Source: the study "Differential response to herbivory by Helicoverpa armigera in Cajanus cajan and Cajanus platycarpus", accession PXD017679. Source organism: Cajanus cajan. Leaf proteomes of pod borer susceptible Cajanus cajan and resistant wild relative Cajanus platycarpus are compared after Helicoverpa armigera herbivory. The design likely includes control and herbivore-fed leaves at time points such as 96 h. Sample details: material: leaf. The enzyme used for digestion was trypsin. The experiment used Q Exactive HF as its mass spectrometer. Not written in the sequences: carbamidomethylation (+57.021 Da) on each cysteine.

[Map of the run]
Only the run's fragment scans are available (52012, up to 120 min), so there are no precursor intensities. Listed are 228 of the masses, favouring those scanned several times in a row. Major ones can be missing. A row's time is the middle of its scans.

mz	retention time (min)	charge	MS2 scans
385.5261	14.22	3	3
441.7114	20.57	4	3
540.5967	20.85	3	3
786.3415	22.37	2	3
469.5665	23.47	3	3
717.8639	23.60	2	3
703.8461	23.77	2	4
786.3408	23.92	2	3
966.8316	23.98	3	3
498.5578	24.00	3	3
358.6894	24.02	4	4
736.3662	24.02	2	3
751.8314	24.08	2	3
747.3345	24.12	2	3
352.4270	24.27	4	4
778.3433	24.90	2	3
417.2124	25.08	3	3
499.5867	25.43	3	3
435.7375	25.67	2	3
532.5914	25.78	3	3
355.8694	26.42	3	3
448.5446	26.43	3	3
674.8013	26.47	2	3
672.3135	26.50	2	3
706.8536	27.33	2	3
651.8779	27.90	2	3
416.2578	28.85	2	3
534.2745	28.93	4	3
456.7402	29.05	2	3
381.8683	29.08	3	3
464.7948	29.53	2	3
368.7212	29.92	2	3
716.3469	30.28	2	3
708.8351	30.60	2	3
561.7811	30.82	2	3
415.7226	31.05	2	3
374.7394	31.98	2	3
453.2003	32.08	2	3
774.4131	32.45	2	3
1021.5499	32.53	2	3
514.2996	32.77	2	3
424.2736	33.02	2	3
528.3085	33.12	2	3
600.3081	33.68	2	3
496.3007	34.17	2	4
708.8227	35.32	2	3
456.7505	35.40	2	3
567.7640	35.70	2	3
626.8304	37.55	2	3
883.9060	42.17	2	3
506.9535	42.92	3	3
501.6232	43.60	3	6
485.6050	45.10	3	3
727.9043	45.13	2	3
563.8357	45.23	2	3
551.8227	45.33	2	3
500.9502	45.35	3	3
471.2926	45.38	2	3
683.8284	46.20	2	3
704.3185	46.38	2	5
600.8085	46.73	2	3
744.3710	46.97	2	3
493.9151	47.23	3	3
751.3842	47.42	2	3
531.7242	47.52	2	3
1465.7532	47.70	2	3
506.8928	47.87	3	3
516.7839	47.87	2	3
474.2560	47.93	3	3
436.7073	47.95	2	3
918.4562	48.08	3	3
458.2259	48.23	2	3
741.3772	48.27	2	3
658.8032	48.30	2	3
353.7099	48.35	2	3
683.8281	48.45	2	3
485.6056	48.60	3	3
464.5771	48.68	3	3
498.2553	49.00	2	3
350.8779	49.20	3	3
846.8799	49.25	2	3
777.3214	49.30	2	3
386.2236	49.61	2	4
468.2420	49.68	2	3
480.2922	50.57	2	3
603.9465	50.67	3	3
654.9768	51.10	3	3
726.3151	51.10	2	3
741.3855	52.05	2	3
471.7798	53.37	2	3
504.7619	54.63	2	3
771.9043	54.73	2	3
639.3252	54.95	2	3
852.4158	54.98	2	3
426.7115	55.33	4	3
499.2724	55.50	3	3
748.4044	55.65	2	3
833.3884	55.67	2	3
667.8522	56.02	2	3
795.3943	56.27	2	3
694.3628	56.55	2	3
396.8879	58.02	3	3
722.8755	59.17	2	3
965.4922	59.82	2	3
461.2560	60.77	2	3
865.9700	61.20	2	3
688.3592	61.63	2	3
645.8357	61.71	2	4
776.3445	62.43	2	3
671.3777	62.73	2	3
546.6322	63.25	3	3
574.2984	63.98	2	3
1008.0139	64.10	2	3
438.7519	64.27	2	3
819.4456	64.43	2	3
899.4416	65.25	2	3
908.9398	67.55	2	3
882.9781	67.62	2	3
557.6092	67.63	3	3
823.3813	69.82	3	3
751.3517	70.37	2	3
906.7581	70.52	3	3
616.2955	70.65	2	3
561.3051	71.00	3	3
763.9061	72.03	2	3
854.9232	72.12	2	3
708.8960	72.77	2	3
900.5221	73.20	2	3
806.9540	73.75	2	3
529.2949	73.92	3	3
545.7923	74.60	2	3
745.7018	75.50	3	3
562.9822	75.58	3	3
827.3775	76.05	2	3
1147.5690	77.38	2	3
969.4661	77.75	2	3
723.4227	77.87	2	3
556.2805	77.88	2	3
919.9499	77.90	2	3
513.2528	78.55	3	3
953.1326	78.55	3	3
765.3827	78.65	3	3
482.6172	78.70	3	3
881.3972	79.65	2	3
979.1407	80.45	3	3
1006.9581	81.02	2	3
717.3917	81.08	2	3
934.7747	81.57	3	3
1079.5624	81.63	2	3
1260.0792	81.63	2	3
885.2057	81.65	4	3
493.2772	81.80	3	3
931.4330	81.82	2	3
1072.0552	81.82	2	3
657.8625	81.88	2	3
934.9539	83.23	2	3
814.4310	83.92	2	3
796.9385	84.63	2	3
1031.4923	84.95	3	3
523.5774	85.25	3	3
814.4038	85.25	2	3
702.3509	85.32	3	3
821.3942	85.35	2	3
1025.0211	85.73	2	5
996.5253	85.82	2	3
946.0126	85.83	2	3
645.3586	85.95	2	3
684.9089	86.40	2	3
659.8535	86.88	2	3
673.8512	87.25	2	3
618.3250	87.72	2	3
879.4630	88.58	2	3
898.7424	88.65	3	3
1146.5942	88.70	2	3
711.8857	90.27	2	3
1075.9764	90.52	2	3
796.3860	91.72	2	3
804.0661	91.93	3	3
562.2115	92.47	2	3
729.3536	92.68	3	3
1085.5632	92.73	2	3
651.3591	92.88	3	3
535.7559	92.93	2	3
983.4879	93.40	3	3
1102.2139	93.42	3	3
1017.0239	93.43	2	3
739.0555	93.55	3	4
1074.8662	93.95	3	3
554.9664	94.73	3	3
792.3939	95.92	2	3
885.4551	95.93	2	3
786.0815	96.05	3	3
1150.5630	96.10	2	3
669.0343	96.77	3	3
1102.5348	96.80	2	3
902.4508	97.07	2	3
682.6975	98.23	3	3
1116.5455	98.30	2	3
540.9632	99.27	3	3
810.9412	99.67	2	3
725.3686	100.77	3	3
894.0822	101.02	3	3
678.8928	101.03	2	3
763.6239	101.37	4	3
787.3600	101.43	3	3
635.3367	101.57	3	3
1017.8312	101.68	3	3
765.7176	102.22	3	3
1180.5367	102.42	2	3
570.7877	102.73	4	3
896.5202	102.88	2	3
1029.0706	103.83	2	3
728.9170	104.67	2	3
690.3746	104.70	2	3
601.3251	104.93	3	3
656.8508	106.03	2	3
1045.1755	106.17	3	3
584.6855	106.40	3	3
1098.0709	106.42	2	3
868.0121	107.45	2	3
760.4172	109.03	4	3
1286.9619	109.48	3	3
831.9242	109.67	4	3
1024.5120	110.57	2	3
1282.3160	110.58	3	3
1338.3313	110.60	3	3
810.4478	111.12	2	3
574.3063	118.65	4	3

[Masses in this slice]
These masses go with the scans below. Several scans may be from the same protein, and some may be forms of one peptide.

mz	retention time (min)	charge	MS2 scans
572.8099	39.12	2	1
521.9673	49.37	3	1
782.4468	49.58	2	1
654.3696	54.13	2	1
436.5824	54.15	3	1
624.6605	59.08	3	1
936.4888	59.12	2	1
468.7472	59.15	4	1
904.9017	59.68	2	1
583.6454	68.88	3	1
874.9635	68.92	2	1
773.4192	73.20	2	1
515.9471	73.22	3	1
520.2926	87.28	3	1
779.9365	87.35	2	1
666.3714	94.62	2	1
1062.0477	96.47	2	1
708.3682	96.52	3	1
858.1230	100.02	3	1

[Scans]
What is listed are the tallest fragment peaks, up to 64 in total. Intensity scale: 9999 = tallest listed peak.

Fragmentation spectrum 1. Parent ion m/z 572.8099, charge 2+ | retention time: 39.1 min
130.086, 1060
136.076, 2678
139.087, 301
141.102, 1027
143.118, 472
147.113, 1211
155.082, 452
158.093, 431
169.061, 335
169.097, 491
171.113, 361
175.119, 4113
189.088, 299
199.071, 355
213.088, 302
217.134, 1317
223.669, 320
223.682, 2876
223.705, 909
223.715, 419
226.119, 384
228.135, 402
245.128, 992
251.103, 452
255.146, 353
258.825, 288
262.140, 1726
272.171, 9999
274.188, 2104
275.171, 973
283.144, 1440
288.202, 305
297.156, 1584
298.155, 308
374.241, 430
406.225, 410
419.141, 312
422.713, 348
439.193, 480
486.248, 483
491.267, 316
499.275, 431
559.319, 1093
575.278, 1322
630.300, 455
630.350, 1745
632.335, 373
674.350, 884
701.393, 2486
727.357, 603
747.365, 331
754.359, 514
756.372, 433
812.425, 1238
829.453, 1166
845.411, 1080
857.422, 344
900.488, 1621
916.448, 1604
Suggested sequence: FPAQAAGGAVGAK
How sure: 99%
Competing matches: none
Protein: Aquaporin SIP1-1 (KK1_030056, A0A151S0E3)
Fragment assignments: y1-17 (130.086) | y1 (147.113) | a2 (217.134) | int GAV (228.135) | b2 (245.128) | y3 (275.171) | int PAQ (297.156) | b3-18 (298.155) | y4 (374.241) | y12^2 (499.275) | y7 (559.319) | y8 (630.350) | y9 (701.393) | y10-17 (812.425) | y10 (829.453) | y11 (900.488)

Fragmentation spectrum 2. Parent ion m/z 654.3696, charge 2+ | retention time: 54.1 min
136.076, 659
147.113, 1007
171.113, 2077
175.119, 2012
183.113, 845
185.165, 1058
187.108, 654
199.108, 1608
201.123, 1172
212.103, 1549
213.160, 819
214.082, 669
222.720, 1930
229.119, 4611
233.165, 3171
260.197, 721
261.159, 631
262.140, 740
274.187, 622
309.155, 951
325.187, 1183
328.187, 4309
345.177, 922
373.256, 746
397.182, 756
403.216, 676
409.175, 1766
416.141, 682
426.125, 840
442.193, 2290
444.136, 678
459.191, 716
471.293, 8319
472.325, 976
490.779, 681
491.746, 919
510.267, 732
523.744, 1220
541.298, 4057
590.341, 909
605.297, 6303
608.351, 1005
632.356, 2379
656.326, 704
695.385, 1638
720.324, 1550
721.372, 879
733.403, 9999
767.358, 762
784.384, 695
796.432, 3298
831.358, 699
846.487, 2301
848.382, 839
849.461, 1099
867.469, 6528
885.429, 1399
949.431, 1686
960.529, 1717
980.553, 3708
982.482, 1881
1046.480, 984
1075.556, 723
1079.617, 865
Suggested sequence: LDVLATSHPNLK
How sure: 99%
Competing matches: none
Protein: NADH-cytochrome b5 reductase (KK1_027039, A0A151S8K6)
Fragment assignments: y1 (147.113) | a2 (201.123) | b2 (229.119) | y2 (260.197) | int PNL (325.187) | b3 (328.187) | int ATSH (397.182) | y4 (471.293) | y9^2 (490.779) | y5 (608.351) | y6 (695.385) | y7 (796.432) | y8-18 (849.461) | y8 (867.469) | y9 (980.553) | y10 (1079.617)

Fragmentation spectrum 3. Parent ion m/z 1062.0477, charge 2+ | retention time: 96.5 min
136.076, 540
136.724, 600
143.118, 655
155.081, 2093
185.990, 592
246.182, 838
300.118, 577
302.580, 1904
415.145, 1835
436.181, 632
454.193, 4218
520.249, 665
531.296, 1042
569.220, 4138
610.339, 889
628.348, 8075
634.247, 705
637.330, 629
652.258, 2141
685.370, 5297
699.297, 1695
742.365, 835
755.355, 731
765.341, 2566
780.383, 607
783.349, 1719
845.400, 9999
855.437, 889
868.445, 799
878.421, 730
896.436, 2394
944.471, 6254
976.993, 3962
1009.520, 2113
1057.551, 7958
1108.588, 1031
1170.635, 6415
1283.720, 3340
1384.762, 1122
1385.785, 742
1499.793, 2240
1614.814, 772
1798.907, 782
Suggested sequence: GLPGPSDDTLILVCGPPGMVK
How sure: 99%
Competing matches: none
Protein: NADH-cytochrome b5 reductase (KK1_027039, A0A151S8K6)
Fragment assignments: a2 (143.118) | int PG (155.081) | y2 (246.182) | int PSD (300.118) | int PSDD (415.145) | int PGPSD (454.193) | y5 (531.296) | int PGPSDD (569.220) | y6 (628.348) | y7 (685.370) | y8 (845.400) | y9 (944.471) | y19^2 (976.993) | y10 (1057.551) | y11 (1170.635) | y12 (1283.720) | y13 (1384.762) | y14 (1499.793) | y15 (1614.814) | y17 (1798.907)

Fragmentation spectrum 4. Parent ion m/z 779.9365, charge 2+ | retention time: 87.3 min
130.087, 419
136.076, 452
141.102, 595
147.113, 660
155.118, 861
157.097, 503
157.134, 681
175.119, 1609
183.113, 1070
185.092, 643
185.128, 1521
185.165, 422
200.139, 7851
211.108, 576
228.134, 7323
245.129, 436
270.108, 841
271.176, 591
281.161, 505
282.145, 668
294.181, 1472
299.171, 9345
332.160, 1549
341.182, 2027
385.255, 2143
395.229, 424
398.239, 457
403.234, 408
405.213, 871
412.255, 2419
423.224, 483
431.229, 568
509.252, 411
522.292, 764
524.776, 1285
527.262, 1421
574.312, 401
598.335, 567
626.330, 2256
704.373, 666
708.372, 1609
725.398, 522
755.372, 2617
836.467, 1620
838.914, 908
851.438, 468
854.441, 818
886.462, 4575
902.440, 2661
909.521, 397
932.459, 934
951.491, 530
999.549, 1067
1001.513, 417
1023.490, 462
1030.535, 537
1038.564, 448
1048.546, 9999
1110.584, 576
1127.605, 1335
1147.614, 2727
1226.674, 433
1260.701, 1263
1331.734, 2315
Suggested sequence: NIALVPDKWVEFK
How sure: 99%
Competing matches: none
Protein: NADH-cytochrome b5 reductase (KK1_027039, A0A151S8K6)
Fragment assignments: y1-17 (130.087) | y1 (147.113) | int IA-28 (157.134) | int IA (185.128) | a2 (200.139) | b2-17 (211.108) | b2 (228.134) | a3 (271.176) | b3-18 (281.161) | b3-17 (282.145) | y2 (294.181) | b3 (299.171) | int PDK (341.182) | b4-17 (395.229) | y3-18 (405.213) | b4 (412.255) | y3 (423.224) | y4 (522.292) | y8^2 (524.776) | int PDKW (527.262) | y9^2 (574.312) | int PDKWV (626.330) | y5 (708.372) | int PDKWVE (755.372) | y6 (836.467) | y7 (951.491) | y8-18 (1030.535) | y8 (1048.546) | y9 (1147.614) | y10 (1260.701) | y11 (1331.734)

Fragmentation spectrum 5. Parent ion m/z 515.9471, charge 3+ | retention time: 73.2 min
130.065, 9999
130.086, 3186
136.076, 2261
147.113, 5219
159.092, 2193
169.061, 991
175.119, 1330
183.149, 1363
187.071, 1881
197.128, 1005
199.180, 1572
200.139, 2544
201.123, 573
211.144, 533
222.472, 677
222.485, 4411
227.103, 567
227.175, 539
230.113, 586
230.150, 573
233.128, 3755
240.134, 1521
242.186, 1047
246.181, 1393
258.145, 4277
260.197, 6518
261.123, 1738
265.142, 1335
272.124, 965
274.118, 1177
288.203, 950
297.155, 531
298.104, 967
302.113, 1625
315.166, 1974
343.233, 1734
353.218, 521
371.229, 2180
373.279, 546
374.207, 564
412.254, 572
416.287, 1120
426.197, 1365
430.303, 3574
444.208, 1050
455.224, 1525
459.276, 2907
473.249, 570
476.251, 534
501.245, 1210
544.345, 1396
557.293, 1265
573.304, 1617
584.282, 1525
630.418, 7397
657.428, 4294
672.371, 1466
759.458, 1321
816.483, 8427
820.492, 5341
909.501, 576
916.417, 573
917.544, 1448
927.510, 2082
Suggested sequence: AKDWTQGELSGILK
How sure: 99%
Competing matches: none
Protein: NADH-cytochrome b5 reductase (KK1_027039, A0A151S8K6)
Fragment assignments: y1-17 (130.086) | y1 (147.113) | Imm-W (159.092) | b2 (200.139) | int LSG-18 (240.134) | y2-18 (242.186) | int LSG (258.145) | y2 (260.197) | b3-18 (297.155) | b3 (315.166) | y7-18^2 (371.229) | y3 (373.279) | y4 (430.303) | a4 (473.249) | b4 (501.245) | b5-18 (584.282) | y6 (630.418) | y7 (759.458) | y8 (816.483) | b8 (916.417) | y9-17 (927.510)

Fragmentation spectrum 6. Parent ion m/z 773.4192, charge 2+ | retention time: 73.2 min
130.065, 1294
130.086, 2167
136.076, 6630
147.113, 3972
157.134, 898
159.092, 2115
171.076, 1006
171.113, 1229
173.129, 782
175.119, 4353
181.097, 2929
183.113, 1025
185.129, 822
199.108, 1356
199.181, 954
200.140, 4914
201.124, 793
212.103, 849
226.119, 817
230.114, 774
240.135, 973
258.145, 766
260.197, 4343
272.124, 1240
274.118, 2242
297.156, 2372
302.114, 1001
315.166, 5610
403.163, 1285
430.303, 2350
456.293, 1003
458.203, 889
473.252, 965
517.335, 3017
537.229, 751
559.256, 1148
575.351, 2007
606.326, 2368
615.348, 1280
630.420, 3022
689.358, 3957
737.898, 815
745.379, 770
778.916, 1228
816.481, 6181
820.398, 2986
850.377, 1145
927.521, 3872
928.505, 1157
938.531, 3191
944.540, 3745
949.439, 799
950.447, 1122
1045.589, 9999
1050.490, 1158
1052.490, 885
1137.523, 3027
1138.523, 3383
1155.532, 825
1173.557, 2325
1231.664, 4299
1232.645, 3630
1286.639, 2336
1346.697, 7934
The same neutral mass as scan 5, in a different charge state and at about the same time. Shared peaks include that scan's b2, b3, y1, y2, y4, y6 and y8.
Suggested sequence: AKDWTQGELSGILK
How sure: 99%
Competing matches: none
Protein: NADH-cytochrome b5 reductase (KK1_027039, A0A151S8K6)
Fragment assignments: y1-17 (130.086) | y1 (147.113) | Imm-W (159.092) | int GI (171.113) | int LS-28 (173.129) | b2-17 (183.113) | b2 (200.140) | int LS (201.124) | int TQ-18 (212.103) | int TQ (230.114) | int LSG-18 (240.135) | int LSG (258.145) | y2 (260.197) | int DW-28 (274.118) | b3-18 (297.156) | int DW (302.114) | b3 (315.166) | int DWT (403.163) | y4 (430.303) | y5 (517.335) | y6 (630.420) | y13^2 (737.898) | y8 (816.481) | y9-17 (927.521) | y9 (944.540) | y10 (1045.589) | b11 (1173.557) | y11 (1231.664) | b12 (1286.639) | y12 (1346.697)

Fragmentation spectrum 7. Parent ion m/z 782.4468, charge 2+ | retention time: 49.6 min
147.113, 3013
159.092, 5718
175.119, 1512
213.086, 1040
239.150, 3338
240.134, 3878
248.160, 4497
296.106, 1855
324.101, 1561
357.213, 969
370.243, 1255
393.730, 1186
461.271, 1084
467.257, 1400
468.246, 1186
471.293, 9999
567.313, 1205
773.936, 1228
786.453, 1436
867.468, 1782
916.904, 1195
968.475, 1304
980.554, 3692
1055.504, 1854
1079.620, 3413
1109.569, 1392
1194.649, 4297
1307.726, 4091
Relative to scan 2, the neutral mass is about 256.15 Da heavier. The peaks in common include that scan's y1, y4, y8, y9 and y10.
Suggested sequence: QKLDVLATSHPNLK
How sure: 99%
Competing matches: none
Protein: NADH-cytochrome b5 reductase (KK1_027039, A0A151S8K6)
Fragment assignments: y1 (147.113) | b2-18 (239.150) | b2-17 (240.134) | y3-17 (357.213) | b3 (370.243) | b4-18 (467.257) | b4-17 (468.246) | y4 (471.293) | b5-17 (567.313) | p-17^2 (773.936) | y8 (867.468) | y9 (980.554) | y10 (1079.620) | y11 (1194.649) | y12 (1307.726)

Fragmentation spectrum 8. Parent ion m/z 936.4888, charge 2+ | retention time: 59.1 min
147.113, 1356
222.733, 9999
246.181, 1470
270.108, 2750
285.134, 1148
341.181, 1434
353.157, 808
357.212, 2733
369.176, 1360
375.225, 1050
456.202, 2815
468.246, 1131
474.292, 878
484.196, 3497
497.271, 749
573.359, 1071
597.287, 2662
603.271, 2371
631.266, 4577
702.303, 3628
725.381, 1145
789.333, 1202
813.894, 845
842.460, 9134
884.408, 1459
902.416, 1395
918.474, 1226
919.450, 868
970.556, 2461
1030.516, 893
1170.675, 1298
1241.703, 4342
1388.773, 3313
Suggested sequence: MSQHFASLKPGDVVEVK
How sure: 99%
Competing matches: none
Protein: NADH-cytochrome b5 reductase (KK1_027039, A0A151S8K6)
Fragment assignments: y1 (147.113) | y2 (246.181) | int PGD (270.108) | int HF (285.134) | int SQH (353.157) | y3-18 (357.212) | int PGDV (369.176) | y3 (375.225) | a4 (456.202) | int PGDVV (468.246) | y4 (474.292) | b4 (484.196) | y5 (573.359) | int PGDVVE (597.287) | a5 (603.271) | b5 (631.266) | b6 (702.303) | b7 (789.333) | b15^2 (813.894) | y8 (842.460) | b8-18 (884.408) | b8 (902.416) | y9 (970.556) | b9 (1030.516) | y11 (1170.675) | y12 (1241.703) | y13 (1388.773)

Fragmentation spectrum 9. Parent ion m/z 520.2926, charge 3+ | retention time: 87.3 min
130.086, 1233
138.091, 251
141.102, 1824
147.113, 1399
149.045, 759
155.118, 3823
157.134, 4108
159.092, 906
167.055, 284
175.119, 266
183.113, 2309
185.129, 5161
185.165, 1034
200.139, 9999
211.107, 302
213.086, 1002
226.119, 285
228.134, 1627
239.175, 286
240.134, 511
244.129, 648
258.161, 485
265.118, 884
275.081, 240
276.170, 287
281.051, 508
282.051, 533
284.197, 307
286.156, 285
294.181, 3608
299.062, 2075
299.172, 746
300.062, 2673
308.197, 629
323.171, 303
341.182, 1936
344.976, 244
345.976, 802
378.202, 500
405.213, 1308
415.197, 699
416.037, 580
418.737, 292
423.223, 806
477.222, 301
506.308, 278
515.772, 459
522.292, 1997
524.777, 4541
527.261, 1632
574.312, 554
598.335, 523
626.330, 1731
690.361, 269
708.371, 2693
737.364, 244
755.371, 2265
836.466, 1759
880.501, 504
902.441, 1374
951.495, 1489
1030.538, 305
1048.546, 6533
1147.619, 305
The same neutral mass as scan 4, at another charge and at about the same time. Recurring here: that scan's y4, y5, y6, y7, y8, y8^2, y9 and y9^2.
Suggested sequence: NIALVPDKWVEFK
How sure: 99%
Competing matches: none
Protein: NADH-cytochrome b5 reductase (KK1_027039, A0A151S8K6)
Fragment assignments: y1-17 (130.086) | y1 (147.113) | int IA-28 (157.134) | Imm-W (159.092) | int IA (185.129) | a2 (200.139) | b2-17 (211.107) | int PD (213.086) | b2 (228.134) | int DK (244.129) | int WV-28 (258.161) | y2-18 (276.170) | int ALV (284.197) | int WV (286.156) | y2 (294.181) | b3 (299.172) | int PDK (341.182) | y3-18 (405.213) | int WVE (415.197) | y6^2 (418.737) | y3 (423.223) | y8-18^2 (515.772) | y4 (522.292) | y8^2 (524.777) | int PDKW (527.261) | y9^2 (574.312) | int PDKWV (626.330) | y5-18 (690.361) | y5 (708.371) | int PDKWVE (755.371) | y6 (836.466) | y7 (951.495) | y8-18 (1030.538) | y8 (1048.546) | y9 (1147.619)

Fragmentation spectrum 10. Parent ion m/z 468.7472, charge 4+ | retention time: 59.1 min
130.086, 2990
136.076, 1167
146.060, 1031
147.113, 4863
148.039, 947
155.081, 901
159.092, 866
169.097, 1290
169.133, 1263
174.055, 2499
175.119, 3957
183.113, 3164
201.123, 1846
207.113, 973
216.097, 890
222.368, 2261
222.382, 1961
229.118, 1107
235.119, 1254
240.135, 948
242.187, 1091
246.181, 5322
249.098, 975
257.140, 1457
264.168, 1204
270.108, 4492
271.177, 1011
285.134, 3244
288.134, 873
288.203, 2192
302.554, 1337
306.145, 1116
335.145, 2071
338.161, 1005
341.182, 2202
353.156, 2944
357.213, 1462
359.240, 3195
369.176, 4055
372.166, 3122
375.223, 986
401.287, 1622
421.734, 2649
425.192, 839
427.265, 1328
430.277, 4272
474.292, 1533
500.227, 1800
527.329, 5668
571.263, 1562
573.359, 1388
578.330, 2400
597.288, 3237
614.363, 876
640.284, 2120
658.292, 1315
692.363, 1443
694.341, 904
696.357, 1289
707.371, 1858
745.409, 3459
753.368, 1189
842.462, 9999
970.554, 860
Same neutral mass as scan 8, in a different charge state and at about the same time. Shared peaks include scan 8's y1, y2, y3, y4, y5, y8 and y9.
Suggested sequence: MSQHFASLKPGDVVEVK
How sure: 99%
Competing matches: none
Protein: NADH-cytochrome b5 reductase (KK1_027039, A0A151S8K6)
Fragment assignments: y1-17 (130.086) | y1 (147.113) | y2 (246.181) | int PGD (270.108) | int FAS-18 (288.134) | int FAS (306.145) | int SQH-18 (335.145) | int SQH (353.156) | y3-18 (357.213) | int PGDV (369.176) | y3 (375.223) | y8^2 (421.734) | y4 (474.292) | int SQHF (500.227) | y5 (573.359) | int PGDVVE (597.288) | y7 (745.409) | y8 (842.462) | y9 (970.554)

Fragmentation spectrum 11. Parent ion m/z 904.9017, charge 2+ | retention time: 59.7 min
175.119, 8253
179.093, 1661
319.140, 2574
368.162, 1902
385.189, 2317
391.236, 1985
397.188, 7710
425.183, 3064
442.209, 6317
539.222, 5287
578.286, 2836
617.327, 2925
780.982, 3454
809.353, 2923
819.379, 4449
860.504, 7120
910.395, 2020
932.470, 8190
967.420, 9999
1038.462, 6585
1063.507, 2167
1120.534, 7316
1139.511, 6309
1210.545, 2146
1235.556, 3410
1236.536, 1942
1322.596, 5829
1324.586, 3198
Suggested sequence: GSVDQSDGMLSDDVVER
How sure: 99%
Competing matches: none
Protein: Ferredoxin-1 (KK1_016301, A0A151T424)
Fragment assignments: y1 (175.119) | y5 (617.327) | y7 (819.379) | y8 (932.470) | y9 (1063.507) | y10 (1120.534) | y11 (1235.556) | y12 (1322.596)

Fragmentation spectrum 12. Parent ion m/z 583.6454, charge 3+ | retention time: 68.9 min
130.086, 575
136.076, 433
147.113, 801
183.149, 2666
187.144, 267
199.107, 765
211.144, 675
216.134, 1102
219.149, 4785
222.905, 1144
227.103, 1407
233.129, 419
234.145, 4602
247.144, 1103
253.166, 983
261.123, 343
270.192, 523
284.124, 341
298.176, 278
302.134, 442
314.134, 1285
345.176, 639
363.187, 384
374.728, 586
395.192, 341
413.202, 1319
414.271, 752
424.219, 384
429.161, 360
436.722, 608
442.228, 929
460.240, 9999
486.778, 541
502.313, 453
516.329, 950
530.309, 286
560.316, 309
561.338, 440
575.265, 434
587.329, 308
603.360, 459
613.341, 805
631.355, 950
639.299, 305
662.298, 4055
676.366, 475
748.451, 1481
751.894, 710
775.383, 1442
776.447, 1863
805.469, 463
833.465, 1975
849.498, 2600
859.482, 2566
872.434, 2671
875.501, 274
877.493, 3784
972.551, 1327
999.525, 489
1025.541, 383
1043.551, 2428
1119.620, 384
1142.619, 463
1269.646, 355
Suggested sequence: FVIRPYTPISDPESK
How sure: 99%
Competing matches: none
Protein: NADH-cytochrome b5 reductase (KK1_027039, A0A151S8K6)
Fragment assignments: y1-17 (130.086) | Imm-Y (136.076) | y1 (147.113) | int PI-28 (183.149) | int TP (199.107) | int PI (211.144) | y2-18 (216.134) | a2 (219.149) | int PE (227.103) | int PY-28 (233.129) | y2 (234.145) | b2 (247.144) | int PY (261.123) | int IR (270.192) | int PIS (298.176) | int PES (314.134) | y3-18 (345.176) | y3 (363.187) | int PISD (413.202) | int SDPE (429.161) | y8^2 (436.722) | y4-18 (442.228) | y4 (460.240) | b4 (516.329) | int IRPY (530.309) | y5 (575.265) | int PISDPE (639.299) | y6 (662.298) | a6 (748.451) | y13^2 (751.894) | y7 (775.383) | b6 (776.447) | a7 (849.498) | b7-18 (859.482) | y8 (872.434) | b7 (877.493)

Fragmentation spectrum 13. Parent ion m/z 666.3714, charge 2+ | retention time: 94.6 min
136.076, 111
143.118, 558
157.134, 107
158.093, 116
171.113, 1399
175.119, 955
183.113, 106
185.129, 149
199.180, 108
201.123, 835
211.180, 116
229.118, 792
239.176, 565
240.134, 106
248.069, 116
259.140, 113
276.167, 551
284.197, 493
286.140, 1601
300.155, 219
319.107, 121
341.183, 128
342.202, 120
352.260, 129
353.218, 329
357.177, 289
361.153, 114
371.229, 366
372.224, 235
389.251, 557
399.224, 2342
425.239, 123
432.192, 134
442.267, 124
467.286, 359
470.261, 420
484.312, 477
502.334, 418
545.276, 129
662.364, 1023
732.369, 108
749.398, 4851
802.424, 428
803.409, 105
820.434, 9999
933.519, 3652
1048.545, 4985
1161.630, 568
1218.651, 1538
Suggested sequence: LGLDIASCILTR
How sure: 99%
Competing matches: none
Protein: NADH-cytochrome b5 reductase (KK1_027039, A0A151S8K6)
Fragment assignments: a2 (143.118) | int IA-28 (157.134) | y1-17 (158.093) | b2 (171.113) | y1 (175.119) | int IA (185.129) | int LD-28 (201.123) | int LD (229.118) | int SC (248.069) | y2-17 (259.140) | y2 (276.167) | b3 (284.197) | int GLD (286.140) | int DIA (300.155) | int ASC (319.107) | int LDI (342.202) | int SCI (361.153) | a4 (371.229) | y3-17 (372.224) | y3 (389.251) | b4 (399.224) | int IASC (432.192) | y4 (502.334) | y5 (662.364) | y6-17 (732.369) | y6 (749.398) | y7-18 (802.424) | y7-17 (803.409) | y7 (820.434) | y8 (933.519) | y9 (1048.545) | y10 (1161.630) | y11 (1218.651)

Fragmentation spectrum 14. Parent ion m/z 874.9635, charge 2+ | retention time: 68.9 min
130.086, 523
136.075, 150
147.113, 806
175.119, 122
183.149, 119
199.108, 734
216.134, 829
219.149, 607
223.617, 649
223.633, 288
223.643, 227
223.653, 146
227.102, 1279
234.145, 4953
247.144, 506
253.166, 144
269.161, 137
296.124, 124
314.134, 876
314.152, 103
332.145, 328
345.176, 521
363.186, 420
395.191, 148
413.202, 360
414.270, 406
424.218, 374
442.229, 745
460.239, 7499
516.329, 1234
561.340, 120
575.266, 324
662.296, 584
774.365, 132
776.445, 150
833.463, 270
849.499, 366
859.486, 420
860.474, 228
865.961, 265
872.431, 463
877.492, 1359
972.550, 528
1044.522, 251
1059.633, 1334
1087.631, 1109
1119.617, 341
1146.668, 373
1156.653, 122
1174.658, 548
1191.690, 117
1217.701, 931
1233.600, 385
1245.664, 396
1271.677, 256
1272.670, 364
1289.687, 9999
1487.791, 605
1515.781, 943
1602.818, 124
The same neutral mass as scan 12, in a different charge state and at about the same time. The peaks in common include scan 12's b7, y1, y2, y3, y4, y5, y6 and y8.
Suggested sequence: FVIRPYTPISDPESK
How sure: 99%
Competing matches: none
Protein: NADH-cytochrome b5 reductase (KK1_027039, A0A151S8K6)
Fragment assignments: y1-17 (130.086) | Imm-Y (136.075) | y1 (147.113) | int TP (199.108) | y2-18 (216.134) | a2 (219.149) | int PE (227.102) | y2 (234.145) | b2 (247.144) | int PES-18 (296.124) | int PES (314.134) | y3-18 (345.176) | y3 (363.186) | int PISD (413.202) | y4-18 (442.229) | y4 (460.239) | b4 (516.329) | y5 (575.266) | y6 (662.296) | b6 (776.445) | a7 (849.499) | b7-18 (859.486) | p-18^2 (865.961) | y8 (872.431) | b7 (877.492) | a9 (1059.633) | b9 (1087.631) | a10 (1146.668) | b10-18 (1156.653) | b10 (1174.658) | y11 (1233.600) | b11-18 (1271.677) | b11-17 (1272.670) | b11 (1289.687) | a13 (1487.791) | b13 (1515.781) | b14 (1602.818)

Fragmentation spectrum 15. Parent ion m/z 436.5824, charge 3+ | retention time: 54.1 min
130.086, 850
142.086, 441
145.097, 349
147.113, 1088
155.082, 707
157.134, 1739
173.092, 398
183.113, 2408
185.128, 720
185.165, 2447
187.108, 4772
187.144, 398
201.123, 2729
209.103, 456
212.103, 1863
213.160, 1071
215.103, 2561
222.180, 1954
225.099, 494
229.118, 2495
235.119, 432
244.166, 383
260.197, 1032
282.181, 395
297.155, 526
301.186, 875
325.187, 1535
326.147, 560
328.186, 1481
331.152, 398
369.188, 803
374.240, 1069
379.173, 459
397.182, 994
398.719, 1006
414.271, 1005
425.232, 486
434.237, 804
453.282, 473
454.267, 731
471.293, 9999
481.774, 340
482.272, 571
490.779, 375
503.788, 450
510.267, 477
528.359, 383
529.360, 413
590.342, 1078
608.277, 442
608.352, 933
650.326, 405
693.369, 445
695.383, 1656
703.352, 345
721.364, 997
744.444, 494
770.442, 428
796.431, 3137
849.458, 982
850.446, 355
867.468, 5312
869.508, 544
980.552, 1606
Same neutral mass as scan 2, at another charge and at about the same time. Shared peaks include scan 2's y2, y4, y5, y6, y7, y8, y9 and y9^2.
Suggested sequence: LDVLATSHPNLK
How sure: 99%
Competing matches: none
Protein: NADH-cytochrome b5 reductase (KK1_027039, A0A151S8K6)
Fragment assignments: y1-17 (130.086) | int AT-28 (145.097) | y1 (147.113) | int AT-18 (155.082) | int LA-28 (157.134) | int AT (173.092) | int LA (185.128) | int VL-28 (185.165) | int DV-28 (187.108) | a2 (201.123) | int PN (212.103) | int VL (213.160) | int DV (215.103) | int SH (225.099) | b2 (229.118) | int HP (235.119) | y2 (260.197) | int PNL (325.187) | int TSH (326.147) | b3 (328.186) | y3 (374.240) | int ATSH (397.182) | y7^2 (398.719) | y8-18^2 (425.232) | y8^2 (434.237) | y4-18 (453.282) | y4-17 (454.267) | y4 (471.293) | y9-18^2 (481.774) | y9^2 (490.779) | y5 (608.352) | y6 (695.383) | y7 (796.431) | y8-18 (849.458) | y8-17 (850.446) | y8 (867.468) | y9 (980.552)

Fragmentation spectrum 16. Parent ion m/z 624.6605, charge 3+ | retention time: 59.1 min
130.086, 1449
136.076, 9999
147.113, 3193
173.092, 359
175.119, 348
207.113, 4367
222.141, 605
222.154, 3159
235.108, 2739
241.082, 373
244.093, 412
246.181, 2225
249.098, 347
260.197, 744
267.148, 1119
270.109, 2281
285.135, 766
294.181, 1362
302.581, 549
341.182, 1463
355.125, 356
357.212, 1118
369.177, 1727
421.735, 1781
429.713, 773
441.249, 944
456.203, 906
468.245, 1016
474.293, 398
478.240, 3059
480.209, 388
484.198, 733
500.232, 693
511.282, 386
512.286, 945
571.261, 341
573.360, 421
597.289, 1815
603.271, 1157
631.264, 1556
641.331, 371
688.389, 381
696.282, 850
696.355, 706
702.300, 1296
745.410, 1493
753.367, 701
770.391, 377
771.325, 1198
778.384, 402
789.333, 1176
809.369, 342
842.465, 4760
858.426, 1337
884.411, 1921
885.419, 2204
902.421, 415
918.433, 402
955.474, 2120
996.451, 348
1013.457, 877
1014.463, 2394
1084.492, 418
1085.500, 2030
The same neutral mass as scan 10, at another charge and at about the same time. Shared peaks include scan 10's y1, y2, y4, y5, y7, y8 and y8^2.
Suggested sequence: MSQHFASLKPGDVVEVK
How sure: 99%
Competing matches: none
Protein: NADH-cytochrome b5 reductase (KK1_027039, A0A151S8K6)
Fragment assignments: y1-17 (130.086) | y1 (147.113) | y2 (246.181) | int PGD (270.109) | y3-18 (357.212) | int PGDV (369.177) | y8^2 (421.735) | a4 (456.203) | int PGDVV (468.245) | y4 (474.293) | b4 (484.198) | y5 (573.360) | int PGDVVE (597.289) | a5 (603.271) | b5 (631.264) | y6 (688.389) | b6 (702.300) | y7 (745.410) | b7-18 (771.325) | b7 (789.333) | y8 (842.465) | b8-18 (884.411) | b8 (902.421)
Further peaks fit a co-eluting peptide: YAEDQEAFFK/2 at m/z 624.28, with b2 (235.108) | y2 (294.181) | y3 (441.249) | y4 (512.286) | y5 (641.331) | y8 (1013.457) | y9 (1084.492)

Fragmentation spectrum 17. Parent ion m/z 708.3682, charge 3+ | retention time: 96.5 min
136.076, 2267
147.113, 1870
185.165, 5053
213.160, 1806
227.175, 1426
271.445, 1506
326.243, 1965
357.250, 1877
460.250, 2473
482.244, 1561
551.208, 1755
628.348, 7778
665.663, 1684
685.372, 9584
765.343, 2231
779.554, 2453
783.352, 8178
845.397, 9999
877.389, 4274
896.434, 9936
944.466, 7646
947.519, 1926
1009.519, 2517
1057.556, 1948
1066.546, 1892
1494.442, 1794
The same neutral mass as scan 3, at another charge and at about the same time. Shared peaks include scan 3's y6, y7, y8, y9 and y10.
Suggested sequence: GLPGPSDDTLILVCGPPGMVK
How sure: 90%
Competing matches: none
Protein: NADH-cytochrome b5 reductase (KK1_027039, A0A151S8K6)
Fragment assignments: y1 (147.113) | int LV-28 (185.165) | int LV (213.160) | int LI (227.175) | int ILV (326.243) | int PPGMV (482.244) | y6 (628.348) | y7 (685.372) | y8 (845.397) | y9 (944.466) | y10 (1057.556) | b11 (1066.546)

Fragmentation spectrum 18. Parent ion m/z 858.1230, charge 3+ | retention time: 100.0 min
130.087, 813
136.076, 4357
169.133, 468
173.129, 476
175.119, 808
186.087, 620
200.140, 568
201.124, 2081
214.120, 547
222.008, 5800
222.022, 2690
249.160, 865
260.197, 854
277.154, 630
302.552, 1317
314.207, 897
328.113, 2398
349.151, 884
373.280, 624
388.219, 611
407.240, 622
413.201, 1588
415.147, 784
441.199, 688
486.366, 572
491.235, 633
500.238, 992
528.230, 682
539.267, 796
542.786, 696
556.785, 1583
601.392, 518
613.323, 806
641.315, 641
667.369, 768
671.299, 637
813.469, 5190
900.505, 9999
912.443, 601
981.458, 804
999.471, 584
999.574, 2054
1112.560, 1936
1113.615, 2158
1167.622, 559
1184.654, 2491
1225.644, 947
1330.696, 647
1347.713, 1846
Suggested sequence: NPDDKTQISLLYANVSPDDILLK
How sure: 99%
Competing matches: none
Protein: NADH-cytochrome b5 reductase (KK1_027039, A0A151S8K6)
Fragment assignments: y1-17 (130.087) | Imm-Y (136.076) | int IS-28 (173.129) | int AN (186.087) | int IS (201.124) | int NV (214.120) | int LY-28 (249.160) | y2 (260.197) | int LY (277.154) | int ISL (314.207) | int PDD (328.113) | int YAN (349.151) | y3 (373.280) | y7^2 (407.240) | int SPDD (415.147) | int PDDI (441.199) | y4 (486.366) | b9-18^2 (491.235) | b9^2 (500.238) | b10^2 (556.785) | y5 (601.392) | b11^2 (613.323) | int PDDILL (667.369) | b6 (671.299) | y7 (813.469) | y8 (900.505) | b8 (912.443) | b9-18 (981.458) | b9 (999.471) | y9 (999.574) | b10 (1112.560) | y10 (1113.615) | y11-17 (1167.622) | y11 (1184.654) | b11 (1225.644) | y12-17 (1330.696) | y12 (1347.713)

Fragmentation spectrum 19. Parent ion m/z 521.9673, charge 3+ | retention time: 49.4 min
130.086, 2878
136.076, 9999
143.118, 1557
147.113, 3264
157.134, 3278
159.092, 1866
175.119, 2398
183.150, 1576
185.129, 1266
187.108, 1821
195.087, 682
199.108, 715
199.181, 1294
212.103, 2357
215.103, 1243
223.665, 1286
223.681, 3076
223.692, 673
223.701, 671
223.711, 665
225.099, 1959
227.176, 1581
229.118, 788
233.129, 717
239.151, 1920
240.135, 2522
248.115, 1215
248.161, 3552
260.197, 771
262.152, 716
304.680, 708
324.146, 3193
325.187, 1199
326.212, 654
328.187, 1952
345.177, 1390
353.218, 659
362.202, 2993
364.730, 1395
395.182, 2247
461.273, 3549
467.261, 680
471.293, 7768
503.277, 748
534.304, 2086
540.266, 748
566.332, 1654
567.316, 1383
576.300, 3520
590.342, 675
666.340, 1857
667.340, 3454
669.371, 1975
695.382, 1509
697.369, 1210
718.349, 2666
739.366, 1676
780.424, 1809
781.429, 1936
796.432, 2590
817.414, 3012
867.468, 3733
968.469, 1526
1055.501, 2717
Same neutral mass as scan 7, in a different charge state and at about the same time. Recurring here: scan 7's y1, y4 and y8.
Suggested sequence: QKLDVLATSHPNLK
How sure: 99%
Competing matches: none
Protein: NADH-cytochrome b5 reductase (KK1_027039, A0A151S8K6)
Fragment assignments: y1-17 (130.086) | y1 (147.113) | b2-18 (239.151) | b2-17 (240.135) | y2 (260.197) | y5^2 (304.680) | int PNL (325.187) | int LDV (328.187) | b3-17 (353.218) | b4-18 (467.261) | y4 (471.293) | b5-18 (566.332) | b5-17 (567.316) | y6 (695.382) | y7 (796.432) | y8 (867.468)

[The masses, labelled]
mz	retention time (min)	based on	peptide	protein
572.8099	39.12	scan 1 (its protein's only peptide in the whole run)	FPAQAAGGAVGAK	Aquaporin SIP1-1 (A0A151S0E3) (rests on one peptide)
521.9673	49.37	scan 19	QKLDVLATSHPNLK	NADH-cytochrome b5 reductase (A0A151S8K6)
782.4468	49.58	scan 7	QKLDVLATSHPNLK	NADH-cytochrome b5 reductase (A0A151S8K6)
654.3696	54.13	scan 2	LDVLATSHPNLK	NADH-cytochrome b5 reductase (A0A151S8K6)
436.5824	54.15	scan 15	LDVLATSHPNLK	NADH-cytochrome b5 reductase (A0A151S8K6)
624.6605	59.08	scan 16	MSQHFASLKPGDVVEVK	NADH-cytochrome b5 reductase (A0A151S8K6)
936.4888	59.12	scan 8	MSQHFASLKPGDVVEVK	NADH-cytochrome b5 reductase (A0A151S8K6)
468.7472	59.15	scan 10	MSQHFASLKPGDVVEVK	NADH-cytochrome b5 reductase (A0A151S8K6)
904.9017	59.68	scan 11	GSVDQSDGMLSDDVVER	Ferredoxin-1 (A0A151T424)
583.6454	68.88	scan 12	FVIRPYTPISDPESK	NADH-cytochrome b5 reductase (A0A151S8K6)
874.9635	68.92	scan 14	FVIRPYTPISDPESK	NADH-cytochrome b5 reductase (A0A151S8K6)
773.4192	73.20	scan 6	AKDWTQGELSGILK	NADH-cytochrome b5 reductase (A0A151S8K6)
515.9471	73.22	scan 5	AKDWTQGELSGILK	NADH-cytochrome b5 reductase (A0A151S8K6)
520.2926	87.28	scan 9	NIALVPDKWVEFK	NADH-cytochrome b5 reductase (A0A151S8K6)
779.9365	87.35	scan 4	NIALVPDKWVEFK	NADH-cytochrome b5 reductase (A0A151S8K6)
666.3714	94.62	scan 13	LGLDIASCILTR	NADH-cytochrome b5 reductase (A0A151S8K6)
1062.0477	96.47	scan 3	GLPGPSDDTLILVCGPPGMVK	NADH-cytochrome b5 reductase (A0A151S8K6)
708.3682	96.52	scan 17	GLPGPSDDTLILVCGPPGMVK	NADH-cytochrome b5 reductase (A0A151S8K6)
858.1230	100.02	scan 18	NPDDKTQISLLYANVSPDDILLK	NADH-cytochrome b5 reductase (A0A151S8K6)

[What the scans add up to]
- Scans 2, 3, 4, 5, 6, 7, 8, 9, 10, 12, 13, 14, 15, 16, 17, 18 and 19: 9 peptides of NADH-cytochrome b5 reductase (KK1_027039, A0A151S8K6). These scans cover residues 62-74, 98-109, 122-136, 151-167, 205-241, 268-288 and 295-308 of its 320 residues.